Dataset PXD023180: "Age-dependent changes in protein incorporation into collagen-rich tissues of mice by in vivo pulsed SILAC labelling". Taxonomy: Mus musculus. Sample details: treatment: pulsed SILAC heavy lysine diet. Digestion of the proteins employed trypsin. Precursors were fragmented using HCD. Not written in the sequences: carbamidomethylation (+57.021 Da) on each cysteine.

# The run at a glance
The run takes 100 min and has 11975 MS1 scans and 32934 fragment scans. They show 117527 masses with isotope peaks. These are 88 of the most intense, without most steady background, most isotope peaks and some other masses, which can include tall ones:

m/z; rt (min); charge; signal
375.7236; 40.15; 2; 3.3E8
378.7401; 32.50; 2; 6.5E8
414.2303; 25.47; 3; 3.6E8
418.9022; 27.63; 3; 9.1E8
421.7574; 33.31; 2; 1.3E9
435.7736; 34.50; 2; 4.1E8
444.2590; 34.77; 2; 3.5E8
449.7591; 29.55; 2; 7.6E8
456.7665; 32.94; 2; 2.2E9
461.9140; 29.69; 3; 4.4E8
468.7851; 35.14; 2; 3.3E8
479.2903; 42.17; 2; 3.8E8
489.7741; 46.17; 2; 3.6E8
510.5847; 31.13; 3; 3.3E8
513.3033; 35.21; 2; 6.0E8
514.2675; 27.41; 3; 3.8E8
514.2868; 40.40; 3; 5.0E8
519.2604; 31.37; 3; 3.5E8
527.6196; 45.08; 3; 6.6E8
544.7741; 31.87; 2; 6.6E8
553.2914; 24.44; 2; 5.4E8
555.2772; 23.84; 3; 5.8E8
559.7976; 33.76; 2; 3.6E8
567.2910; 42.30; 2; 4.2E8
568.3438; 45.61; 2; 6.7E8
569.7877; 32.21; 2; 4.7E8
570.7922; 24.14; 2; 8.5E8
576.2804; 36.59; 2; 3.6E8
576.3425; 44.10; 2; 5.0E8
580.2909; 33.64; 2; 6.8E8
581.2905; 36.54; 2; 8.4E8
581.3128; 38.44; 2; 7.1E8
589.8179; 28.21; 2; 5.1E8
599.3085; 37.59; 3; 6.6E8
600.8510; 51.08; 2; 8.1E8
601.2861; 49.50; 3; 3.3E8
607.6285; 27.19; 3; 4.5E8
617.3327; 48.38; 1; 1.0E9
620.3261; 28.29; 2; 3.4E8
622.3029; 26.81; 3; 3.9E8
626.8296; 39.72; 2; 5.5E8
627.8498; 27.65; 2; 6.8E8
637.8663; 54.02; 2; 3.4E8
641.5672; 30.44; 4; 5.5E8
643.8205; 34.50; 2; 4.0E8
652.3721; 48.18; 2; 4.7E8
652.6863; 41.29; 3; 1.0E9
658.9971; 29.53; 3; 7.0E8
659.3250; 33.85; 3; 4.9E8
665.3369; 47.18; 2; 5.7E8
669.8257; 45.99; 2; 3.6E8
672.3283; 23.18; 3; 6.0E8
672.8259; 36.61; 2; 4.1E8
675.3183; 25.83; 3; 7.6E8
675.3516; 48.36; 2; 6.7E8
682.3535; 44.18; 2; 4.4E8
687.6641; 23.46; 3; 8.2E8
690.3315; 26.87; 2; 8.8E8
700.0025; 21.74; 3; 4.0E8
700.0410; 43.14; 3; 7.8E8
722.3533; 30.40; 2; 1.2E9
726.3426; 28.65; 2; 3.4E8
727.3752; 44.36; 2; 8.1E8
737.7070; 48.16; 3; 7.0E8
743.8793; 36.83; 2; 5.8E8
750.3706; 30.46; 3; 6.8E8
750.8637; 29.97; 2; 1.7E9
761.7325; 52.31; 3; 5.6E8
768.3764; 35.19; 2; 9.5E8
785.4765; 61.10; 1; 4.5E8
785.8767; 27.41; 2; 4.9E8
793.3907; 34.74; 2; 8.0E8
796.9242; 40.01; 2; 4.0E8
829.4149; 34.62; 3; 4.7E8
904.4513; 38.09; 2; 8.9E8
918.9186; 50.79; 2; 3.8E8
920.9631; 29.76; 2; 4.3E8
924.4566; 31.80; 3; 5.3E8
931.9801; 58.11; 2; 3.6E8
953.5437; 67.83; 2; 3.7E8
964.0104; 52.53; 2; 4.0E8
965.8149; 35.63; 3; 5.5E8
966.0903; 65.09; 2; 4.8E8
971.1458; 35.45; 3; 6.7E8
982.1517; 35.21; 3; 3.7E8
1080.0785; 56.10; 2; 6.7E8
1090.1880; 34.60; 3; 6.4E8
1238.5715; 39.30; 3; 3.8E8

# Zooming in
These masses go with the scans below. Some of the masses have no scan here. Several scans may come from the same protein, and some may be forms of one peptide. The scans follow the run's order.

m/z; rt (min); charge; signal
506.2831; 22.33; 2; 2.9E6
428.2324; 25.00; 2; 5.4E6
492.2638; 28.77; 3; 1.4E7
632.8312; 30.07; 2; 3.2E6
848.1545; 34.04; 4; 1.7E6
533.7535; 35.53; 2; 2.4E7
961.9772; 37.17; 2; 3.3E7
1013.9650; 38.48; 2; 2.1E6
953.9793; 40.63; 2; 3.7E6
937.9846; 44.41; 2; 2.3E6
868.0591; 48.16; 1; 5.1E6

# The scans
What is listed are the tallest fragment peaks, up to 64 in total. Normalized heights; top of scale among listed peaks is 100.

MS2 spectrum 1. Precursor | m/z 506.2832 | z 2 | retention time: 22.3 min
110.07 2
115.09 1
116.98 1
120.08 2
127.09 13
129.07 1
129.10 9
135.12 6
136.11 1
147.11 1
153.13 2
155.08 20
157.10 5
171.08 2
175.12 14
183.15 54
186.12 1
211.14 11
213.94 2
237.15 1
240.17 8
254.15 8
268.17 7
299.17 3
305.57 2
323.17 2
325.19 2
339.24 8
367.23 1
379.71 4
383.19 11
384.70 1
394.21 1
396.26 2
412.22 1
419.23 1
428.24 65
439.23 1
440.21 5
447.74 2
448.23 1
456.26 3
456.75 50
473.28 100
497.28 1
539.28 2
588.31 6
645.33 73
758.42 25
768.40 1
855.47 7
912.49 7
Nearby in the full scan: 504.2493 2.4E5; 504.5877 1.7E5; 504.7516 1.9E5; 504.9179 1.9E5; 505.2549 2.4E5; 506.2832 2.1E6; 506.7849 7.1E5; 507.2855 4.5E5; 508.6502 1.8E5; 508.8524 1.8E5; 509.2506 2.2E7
Annotated peaks: 175.12 y1, 473.28 y4, 588.31 y5, 645.33 y6, 323.17 y6²⁺, 758.42 y7, 379.71 y7²⁺, 855.47 y8, 428.24 y8²⁺, 912.49 y9, 456.75 y9²⁺, 157.10 b2, 254.15 b3, 367.23 b4, 539.28 b6, 456.26 y4-NH3, 447.74 y9-H2O²⁺, 448.23 y9-NH3²⁺, 129.10 a2, 339.24 a4, 497.28 prec-H2O²⁺, 127.09 GP-CO internal, 155.08 GP internal, 171.08 P[Oxidation]G internal, 183.15 PI-CO internal, 186.12 GK internal, 211.14 PI internal, 268.17 GPI internal, 299.17 P[Oxidation]GK internal, 325.19 GPIG internal, 383.19 PIGD internal
Putative peptide: VGPIGDP[Oxidation]GKR
Est. probability: 75%

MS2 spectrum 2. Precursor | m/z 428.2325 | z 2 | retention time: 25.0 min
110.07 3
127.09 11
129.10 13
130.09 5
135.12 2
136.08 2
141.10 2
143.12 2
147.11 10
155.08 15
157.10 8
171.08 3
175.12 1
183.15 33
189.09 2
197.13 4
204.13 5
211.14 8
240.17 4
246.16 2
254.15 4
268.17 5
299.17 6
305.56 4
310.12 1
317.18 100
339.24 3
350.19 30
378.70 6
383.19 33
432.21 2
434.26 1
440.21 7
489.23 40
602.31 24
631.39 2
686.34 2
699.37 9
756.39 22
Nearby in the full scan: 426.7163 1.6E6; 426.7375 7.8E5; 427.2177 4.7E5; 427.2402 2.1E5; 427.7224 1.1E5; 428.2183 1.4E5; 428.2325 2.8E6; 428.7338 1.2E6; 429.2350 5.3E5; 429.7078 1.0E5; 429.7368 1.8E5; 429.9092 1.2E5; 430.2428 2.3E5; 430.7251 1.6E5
Annotated peaks: 147.11 y1, 204.13 y2, 317.18 y3, 432.21 y4, 489.23 y5, 602.31 y6, 699.37 y7, 350.19 y7²⁺, 756.39 y8, 378.70 y8²⁺, 157.10 b2, 254.15 b3, 130.09 y1-NH3, 299.17 y3-H2O, 129.10 a2, 127.09 GP-CO internal, 155.08 GP internal, 171.08 P[Oxidation]G internal, 183.15 PI-CO internal, 211.14 PI internal, 268.17 GPI internal, 383.19 PIGD internal
Putative peptide: VGPIGDP[Oxidation]GK
Est. probability: 90%

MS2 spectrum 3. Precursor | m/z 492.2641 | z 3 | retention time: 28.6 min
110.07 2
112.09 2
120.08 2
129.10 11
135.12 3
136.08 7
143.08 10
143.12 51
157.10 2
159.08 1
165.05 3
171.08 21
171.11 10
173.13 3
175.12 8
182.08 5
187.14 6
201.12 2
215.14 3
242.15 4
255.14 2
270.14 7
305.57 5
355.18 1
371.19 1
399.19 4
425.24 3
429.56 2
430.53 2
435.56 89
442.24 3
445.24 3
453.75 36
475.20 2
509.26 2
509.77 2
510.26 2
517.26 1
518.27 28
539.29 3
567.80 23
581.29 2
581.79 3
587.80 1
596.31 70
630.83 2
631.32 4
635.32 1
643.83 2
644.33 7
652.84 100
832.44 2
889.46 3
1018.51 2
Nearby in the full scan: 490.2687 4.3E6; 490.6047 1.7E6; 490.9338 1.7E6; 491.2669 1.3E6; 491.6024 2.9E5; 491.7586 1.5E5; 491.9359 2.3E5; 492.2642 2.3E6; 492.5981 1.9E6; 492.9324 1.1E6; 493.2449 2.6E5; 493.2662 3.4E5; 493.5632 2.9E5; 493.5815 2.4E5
Annotated peaks: 175.12 y1, 442.24 y4, 539.29 y5, 596.31 y6, 425.24 y8²⁺, 453.75 y9²⁺, 518.27 y10²⁺, 567.80 y11²⁺, 652.84 y13²⁺, 435.56 y13³⁺, 171.11 b2, 255.14 y2-NH3, 832.44 y8-NH3, 889.46 y9-NH3, 445.24 y9-NH3²⁺, 1018.51 y10-NH3, 509.26 y10-H2O²⁺, 587.80 y12-NH3²⁺, 643.83 y13-H2O²⁺, 644.33 y13-NH3²⁺, 143.12 a2, 129.10 GV-CO internal, 143.08 P[Oxidation]G-CO internal, 157.10 GV internal, 171.08 P[Oxidation]G internal, 270.14 P[Oxidation]GV internal, 399.19 P[Oxidation]GVE internal, 112.09 immonium R-NH3, 509.77 y10-H2O²⁺ isotope
Putative peptide: GLP[Oxidation]GVEGPRGPP[Oxidation]GPR
Est. probability: 70%

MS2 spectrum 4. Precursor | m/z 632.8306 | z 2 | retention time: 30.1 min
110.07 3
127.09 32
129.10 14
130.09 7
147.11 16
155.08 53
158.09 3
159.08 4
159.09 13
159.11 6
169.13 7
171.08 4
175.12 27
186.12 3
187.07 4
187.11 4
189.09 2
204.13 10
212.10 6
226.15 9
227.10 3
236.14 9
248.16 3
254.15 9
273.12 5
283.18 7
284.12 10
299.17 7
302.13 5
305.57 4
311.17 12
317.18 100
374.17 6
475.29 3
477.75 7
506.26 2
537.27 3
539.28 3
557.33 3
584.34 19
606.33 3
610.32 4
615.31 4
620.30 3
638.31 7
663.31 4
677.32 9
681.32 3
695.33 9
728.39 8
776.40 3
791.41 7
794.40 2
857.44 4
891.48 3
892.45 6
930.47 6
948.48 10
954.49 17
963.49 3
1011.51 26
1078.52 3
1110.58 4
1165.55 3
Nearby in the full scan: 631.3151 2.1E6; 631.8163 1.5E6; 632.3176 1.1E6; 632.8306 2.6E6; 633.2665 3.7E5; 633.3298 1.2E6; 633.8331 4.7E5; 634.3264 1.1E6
Annotated peaks: 147.11 y1, 204.13 y2, 317.18 y3, 584.34 y6, 728.39 y8, 857.44 y9, 954.49 y10, 477.75 y10²⁺, 1011.51 y11, 506.26 y11²⁺, 1110.58 y12, 155.08 b2, 254.15 b3, 311.17 b4, 537.27 b6, 681.32 b8, 948.48 b11, 129.10 y1-H2O, 130.09 y1-NH3, 186.12 y2-H2O, 187.11 y2-NH3, 299.17 y3-H2O, 236.14 b3-H2O, 663.31 b8-H2O, 930.47 b11-H2O, 127.09 a2, 226.15 a3, 283.18 a4, 159.08 EG-CO internal, 171.08 P[Oxidation]G internal, 187.07 EG internal, 227.10 PE internal, 284.12 GPE internal
Putative peptide: GPVGPEGSPGIP[Oxidation]GK
Est. probability: 90%

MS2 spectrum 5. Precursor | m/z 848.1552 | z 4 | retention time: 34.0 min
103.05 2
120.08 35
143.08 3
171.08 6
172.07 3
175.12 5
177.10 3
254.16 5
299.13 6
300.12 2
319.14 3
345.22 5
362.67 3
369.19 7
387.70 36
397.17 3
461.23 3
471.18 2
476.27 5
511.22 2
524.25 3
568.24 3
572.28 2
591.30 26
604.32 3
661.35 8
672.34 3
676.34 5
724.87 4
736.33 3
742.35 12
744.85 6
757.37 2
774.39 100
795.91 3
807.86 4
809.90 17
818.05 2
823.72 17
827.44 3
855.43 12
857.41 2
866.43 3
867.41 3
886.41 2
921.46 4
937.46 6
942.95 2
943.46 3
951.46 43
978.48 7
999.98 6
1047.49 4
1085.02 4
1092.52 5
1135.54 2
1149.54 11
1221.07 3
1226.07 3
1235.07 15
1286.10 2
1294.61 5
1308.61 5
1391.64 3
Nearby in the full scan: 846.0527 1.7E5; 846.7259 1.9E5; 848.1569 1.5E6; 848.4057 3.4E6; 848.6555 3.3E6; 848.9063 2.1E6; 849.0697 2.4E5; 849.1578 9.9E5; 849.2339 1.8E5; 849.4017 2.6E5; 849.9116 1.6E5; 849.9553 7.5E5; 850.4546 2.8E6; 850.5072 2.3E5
Annotated peaks: 175.12 y1, 345.22 y3, 476.27 y4, 604.32 y5, 661.35 y6, 774.39 y7, 387.70 y7²⁺, 921.46 y8, 461.23 y8²⁺, 978.48 y9, 1092.52 y10, 1391.64 y13, 744.85 y14²⁺, 886.41 y17²⁺, 254.16 b2, 369.19 b3, 742.35 b8, 855.43 b9, 591.30 b12²⁺, 676.34 b14²⁺, 724.87 b15²⁺, 809.90 b17²⁺, 866.43 b18²⁺, 951.46 b20²⁺, 999.98 b21²⁺, 1085.02 b23²⁺, 1149.54 b24²⁺, 1235.07 b26²⁺, 823.72 b26³⁺, 1308.61 b27²⁺, 757.37 y7-NH3, 736.33 y14-NH3²⁺, 362.67 b8-H2O²⁺, 1226.07 b26-H2O²⁺, 827.44 a9, 143.08 P[Oxidation]G-CO internal, 171.08 P[Oxidation]G internal, 172.07 NG internal, 299.13 P[Oxidation]GQ internal, 300.12 P[Oxidation]GE internal, 319.14 NGF internal, 397.17 P[Oxidation]GP[Oxidation]P[Oxidation] internal, 471.18 P[Oxidation]GENG internal, 511.22 PP[Oxidation]GEN internal, 568.24 PP[Oxidation]GENG internal, 120.08 immonium F
Putative peptide: RPDTGASGLP[Oxidation]GRP[Oxidation]GPP[Oxidation]GP[Oxidation]P[Oxidation]GPP[Oxidation]GENGFP[Oxidation]GQMGIR
Est. probability: 75%

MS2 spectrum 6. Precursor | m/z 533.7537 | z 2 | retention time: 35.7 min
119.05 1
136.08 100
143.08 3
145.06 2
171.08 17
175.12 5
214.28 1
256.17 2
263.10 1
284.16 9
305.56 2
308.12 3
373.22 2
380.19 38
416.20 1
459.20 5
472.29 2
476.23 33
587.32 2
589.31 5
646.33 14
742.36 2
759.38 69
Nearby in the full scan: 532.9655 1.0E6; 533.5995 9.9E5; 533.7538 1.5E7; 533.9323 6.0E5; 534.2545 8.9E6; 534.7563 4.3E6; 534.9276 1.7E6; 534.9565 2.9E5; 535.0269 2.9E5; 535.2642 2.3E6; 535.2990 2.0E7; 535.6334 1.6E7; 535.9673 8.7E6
Annotated peaks: 175.12 y1, 476.23 y4, 589.31 y5, 646.33 y6, 759.38 y7, 380.19 y7²⁺, 145.06 b2, 308.12 b3, 459.20 y4-NH3, 742.36 y7-NH3, 143.08 P[Oxidation]G-CO internal, 171.08 P[Oxidation]G internal, 284.16 P[Oxidation]GL internal, 136.08 immonium Y
Putative peptide: SGYP[Oxidation]GLP[Oxidation]GMR
Est. probability: 70%
Also possible: SGYP[Oxidation]GLPGM[Oxidation]R (5%)
Localization is not certain.

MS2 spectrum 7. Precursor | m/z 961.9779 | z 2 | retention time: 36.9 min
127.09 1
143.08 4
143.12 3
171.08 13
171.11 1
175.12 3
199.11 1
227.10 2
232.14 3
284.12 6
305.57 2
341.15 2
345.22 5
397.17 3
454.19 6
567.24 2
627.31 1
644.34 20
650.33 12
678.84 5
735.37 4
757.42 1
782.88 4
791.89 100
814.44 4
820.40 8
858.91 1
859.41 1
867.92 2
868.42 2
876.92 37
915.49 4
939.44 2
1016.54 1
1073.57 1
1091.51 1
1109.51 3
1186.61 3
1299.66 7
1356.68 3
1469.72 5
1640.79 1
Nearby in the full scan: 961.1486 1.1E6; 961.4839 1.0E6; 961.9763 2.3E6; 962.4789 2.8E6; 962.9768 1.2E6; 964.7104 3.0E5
Annotated peaks: 175.12 y1, 232.14 y2, 345.22 y3, 644.34 y6, 757.42 y7, 814.44 y8, 915.49 y9, 1016.54 y10, 1073.57 y11, 1186.61 y12, 1299.66 y13, 650.33 y13²⁺, 1356.68 y14, 678.84 y14²⁺, 1469.72 y15, 735.37 y15²⁺, 791.89 y16²⁺, 820.40 y17²⁺, 876.92 y18²⁺, 171.11 b2, 1109.51 b12, 627.31 y6-NH3, 782.88 y16-H2O²⁺, 867.92 y18-H2O²⁺, 868.42 y18-NH3²⁺, 1091.51 b12-H2O, 143.12 a2, 143.08 P[Oxidation]G-CO internal, 171.08 P[Oxidation]G internal, 199.11 P[Oxidation]P[Oxidation]-CO internal, 227.10 P[Oxidation]P[Oxidation] internal, 284.12 P[Oxidation]GP[Oxidation] internal, 341.15 GP[Oxidation]P[Oxidation]G internal, 397.17 P[Oxidation]GP[Oxidation]P[Oxidation] internal, 454.19 P[Oxidation]GP[Oxidation]P[Oxidation]G internal, 567.24 P[Oxidation]GP[Oxidation]P[Oxidation]GP[Oxidation] internal
Putative peptide: GIP[Oxidation]GP[Oxidation]P[Oxidation]GP[Oxidation]P[Oxidation]GTTGLP[Oxidation]GELGR
Est. probability: 75%

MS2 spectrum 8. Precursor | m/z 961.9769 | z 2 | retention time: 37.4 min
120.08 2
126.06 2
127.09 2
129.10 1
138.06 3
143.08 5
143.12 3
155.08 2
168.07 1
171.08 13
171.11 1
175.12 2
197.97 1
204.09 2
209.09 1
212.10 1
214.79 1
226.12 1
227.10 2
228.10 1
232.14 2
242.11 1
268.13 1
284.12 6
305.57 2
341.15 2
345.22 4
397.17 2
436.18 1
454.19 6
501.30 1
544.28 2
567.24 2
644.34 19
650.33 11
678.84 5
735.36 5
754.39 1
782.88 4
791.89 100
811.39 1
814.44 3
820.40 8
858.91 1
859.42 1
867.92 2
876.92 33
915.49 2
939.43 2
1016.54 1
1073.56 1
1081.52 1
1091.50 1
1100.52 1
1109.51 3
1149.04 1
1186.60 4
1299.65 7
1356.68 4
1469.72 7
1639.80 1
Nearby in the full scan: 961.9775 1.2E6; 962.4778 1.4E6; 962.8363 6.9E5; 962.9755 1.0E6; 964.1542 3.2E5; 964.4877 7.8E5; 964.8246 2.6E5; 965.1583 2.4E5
Annotated peaks: 175.12 y1, 232.14 y2, 345.22 y3, 644.34 y6, 814.44 y8, 915.49 y9, 1016.54 y10, 1073.56 y11, 1186.60 y12, 1299.65 y13, 650.33 y13²⁺, 1356.68 y14, 678.84 y14²⁺, 1469.72 y15, 735.36 y15²⁺, 791.89 y16²⁺, 1639.80 y17, 820.40 y17²⁺, 876.92 y18²⁺, 171.11 b2, 1109.51 b12, 782.88 y16-H2O²⁺, 811.39 y17-H2O²⁺, 867.92 y18-H2O²⁺, 1091.50 b12-H2O, 143.12 a2, 1081.52 a12, 143.08 P[Oxidation]G-CO internal, 171.08 P[Oxidation]G internal, 227.10 P[Oxidation]P[Oxidation] internal, 284.12 P[Oxidation]GP[Oxidation] internal, 341.15 GP[Oxidation]P[Oxidation]G internal, 397.17 P[Oxidation]GP[Oxidation]P[Oxidation] internal, 454.19 P[Oxidation]GP[Oxidation]P[Oxidation]G internal, 567.24 P[Oxidation]GP[Oxidation]P[Oxidation]GP[Oxidation] internal
Putative peptide: GIP[Oxidation]GP[Oxidation]P[Oxidation]GP[Oxidation]P[Oxidation]GTTGLP[Oxidation]GELGR
Est. probability: 75%

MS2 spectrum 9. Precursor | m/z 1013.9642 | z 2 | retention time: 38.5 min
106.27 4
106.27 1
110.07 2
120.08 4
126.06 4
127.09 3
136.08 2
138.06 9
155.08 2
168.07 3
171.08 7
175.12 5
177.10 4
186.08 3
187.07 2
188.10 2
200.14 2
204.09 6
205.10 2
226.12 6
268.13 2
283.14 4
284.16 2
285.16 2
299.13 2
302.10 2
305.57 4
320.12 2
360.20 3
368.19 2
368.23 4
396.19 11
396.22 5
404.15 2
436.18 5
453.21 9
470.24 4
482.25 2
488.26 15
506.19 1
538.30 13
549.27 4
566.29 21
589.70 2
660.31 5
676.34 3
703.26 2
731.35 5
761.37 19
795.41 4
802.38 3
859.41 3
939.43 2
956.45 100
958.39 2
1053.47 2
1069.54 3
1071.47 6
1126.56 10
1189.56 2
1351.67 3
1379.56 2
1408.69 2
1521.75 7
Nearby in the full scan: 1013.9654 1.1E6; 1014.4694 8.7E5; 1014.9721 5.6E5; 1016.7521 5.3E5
Annotated peaks: 175.12 y1, 360.20 y3, 488.26 y4, 660.31 y6, 731.35 y7, 802.38 y8, 859.41 y9, 956.45 y10, 1069.54 y11, 1126.56 y12, 1351.67 y14, 676.34 y14²⁺, 1408.69 y15, 1521.75 y16, 761.37 y16²⁺, 205.10 b2, 320.12 b3, 506.19 b5, 958.39 b10, 1071.47 b11, 939.43 y10-NH3, 1053.47 b11-H2O, 177.10 a2, 127.09 GP-CO internal, 155.08 GP internal, 171.08 P[Oxidation]G internal, 187.07 GE internal, 226.12 PQ internal, 268.13 P[Oxidation]GP internal, 283.14 GPQ internal, 302.10 DGE internal, 396.19 P[Oxidation]GPQ internal, 396.22 PQGI internal, 453.21 P[Oxidation]GPQG internal, 566.29 P[Oxidation]GPQGI internal, 120.08 immonium F
Putative peptide: GFDGEP[Oxidation]GPQGIPGAAGDQGQR
Est. probability: 90%

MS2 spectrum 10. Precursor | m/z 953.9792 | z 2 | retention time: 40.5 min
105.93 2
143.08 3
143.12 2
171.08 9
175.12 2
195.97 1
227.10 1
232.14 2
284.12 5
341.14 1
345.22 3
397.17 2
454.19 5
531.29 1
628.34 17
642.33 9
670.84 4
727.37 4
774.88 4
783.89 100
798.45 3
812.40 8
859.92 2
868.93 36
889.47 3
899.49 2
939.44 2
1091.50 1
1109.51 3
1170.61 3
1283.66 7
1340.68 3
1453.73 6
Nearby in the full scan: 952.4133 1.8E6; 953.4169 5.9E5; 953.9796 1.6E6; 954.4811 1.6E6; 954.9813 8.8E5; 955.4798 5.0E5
Annotated peaks: 175.12 y1, 232.14 y2, 345.22 y3, 531.29 y5, 628.34 y6, 798.45 y8, 899.49 y9, 1170.61 y12, 1283.66 y13, 642.33 y13²⁺, 1340.68 y14, 670.84 y14²⁺, 1453.73 y15, 727.37 y15²⁺, 783.89 y16²⁺, 812.40 y17²⁺, 868.93 y18²⁺, 1109.51 b12, 774.88 y16-H2O²⁺, 859.92 y18-H2O²⁺, 1091.50 b12-H2O, 143.12 a2, 143.08 P[Oxidation]G-CO internal, 171.08 P[Oxidation]G internal, 227.10 P[Oxidation]P[Oxidation] internal, 284.12 P[Oxidation]GP[Oxidation] internal, 341.14 GP[Oxidation]P[Oxidation]G internal, 397.17 P[Oxidation]GP[Oxidation]P[Oxidation] internal, 454.19 P[Oxidation]GP[Oxidation]P[Oxidation]G internal
Putative peptide: GIP[Oxidation]GP[Oxidation]P[Oxidation]GP[Oxidation]P[Oxidation]GTTGLPGELGR
Est. probability: 75%

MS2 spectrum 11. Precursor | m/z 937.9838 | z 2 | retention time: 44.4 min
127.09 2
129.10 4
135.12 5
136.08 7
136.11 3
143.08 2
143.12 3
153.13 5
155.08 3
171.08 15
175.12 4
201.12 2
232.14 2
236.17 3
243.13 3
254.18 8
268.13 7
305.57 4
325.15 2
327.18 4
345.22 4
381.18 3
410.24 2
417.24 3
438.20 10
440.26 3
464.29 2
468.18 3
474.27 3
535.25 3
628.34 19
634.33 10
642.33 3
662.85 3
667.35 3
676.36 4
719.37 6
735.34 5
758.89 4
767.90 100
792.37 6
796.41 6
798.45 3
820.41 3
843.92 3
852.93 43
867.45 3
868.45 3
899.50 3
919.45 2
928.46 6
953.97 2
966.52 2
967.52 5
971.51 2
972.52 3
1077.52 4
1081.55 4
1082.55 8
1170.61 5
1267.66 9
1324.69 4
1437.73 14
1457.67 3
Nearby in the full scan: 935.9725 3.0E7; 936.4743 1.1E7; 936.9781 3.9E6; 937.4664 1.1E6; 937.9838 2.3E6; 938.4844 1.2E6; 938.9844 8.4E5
Annotated peaks: 175.12 y1, 232.14 y2, 345.22 y3, 474.27 y4, 628.34 y6, 798.45 y8, 899.50 y9, 1170.61 y12, 1267.66 y13, 634.33 y13²⁺, 1324.69 y14, 662.85 y14²⁺, 1437.73 y15, 719.37 y15²⁺, 767.90 y16²⁺, 796.41 y17²⁺, 852.93 y18²⁺, 1077.52 b12, 758.89 y16-H2O²⁺, 843.92 y18-H2O²⁺, 143.12 a2, 127.09 GP-CO internal, 143.08 P[Oxidation]G-CO internal, 155.08 GP internal, 171.08 P[Oxidation]G internal, 243.13 EL internal, 268.13 P[Oxidation]GP internal, 325.15 GPP[Oxidation]G internal, 381.18 P[Oxidation]GPP[Oxidation] internal, 438.20 P[Oxidation]GPP[Oxidation]G internal, 535.25 P[Oxidation]GPP[Oxidation]GP internal
Putative peptide: GIP[Oxidation]GPP[Oxidation]GPP[Oxidation]GTTGLPGELGR
Est. probability: 75%

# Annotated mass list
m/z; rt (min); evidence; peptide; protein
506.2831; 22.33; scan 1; VGPIGDP[Oxidation]GKR (uncertain); Col9a1, if the peptide is right
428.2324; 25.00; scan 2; VGPIGDP[Oxidation]GK; Col9a1
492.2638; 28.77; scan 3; GLP[Oxidation]GVEGPRGPP[Oxidation]GPR (uncertain); Col9a1, if the peptide is right
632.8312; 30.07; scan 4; GPVGPEGSPGIP[Oxidation]GK; Col9a1
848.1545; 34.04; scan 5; RPDTGASGLP[Oxidation]GRP[Oxidation]GPP[Oxidation]GP[Oxidation]P[Oxidation]GPP[Oxidation]GENGFP[Oxidation]GQMGIR (uncertain); Col9a1, if the peptide is right
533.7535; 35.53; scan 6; SGYP[Oxidation]GLP[Oxidation]GMR (uncertain); Col9a1, if the peptide is right
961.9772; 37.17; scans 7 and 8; GIP[Oxidation]GP[Oxidation]P[Oxidation]GP[Oxidation]P[Oxidation]GTTGLP[Oxidation]GELGR (uncertain); Col9a1, if the peptide is right
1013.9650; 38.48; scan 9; GFDGEP[Oxidation]GPQGIPGAAGDQGQR; Col9a1
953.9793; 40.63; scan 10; GIP[Oxidation]GP[Oxidation]P[Oxidation]GP[Oxidation]P[Oxidation]GTTGLPGELGR (uncertain); Col9a1, if the peptide is right
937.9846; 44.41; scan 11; GIP[Oxidation]GPP[Oxidation]GPP[Oxidation]GTTGLPGELGR (uncertain); Col9a1, if the peptide is right
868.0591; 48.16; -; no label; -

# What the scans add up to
- Scans 2, 4 and 9: 3 peptides of Collagen alpha-1(IX) chain (Col9a1, Q05722). These scans cover residues 378-386, 487-507 and 628-641 of its 921 residues. Scans 1, 3, 5, 6, 7, 8, 10 and 11 may belong here too.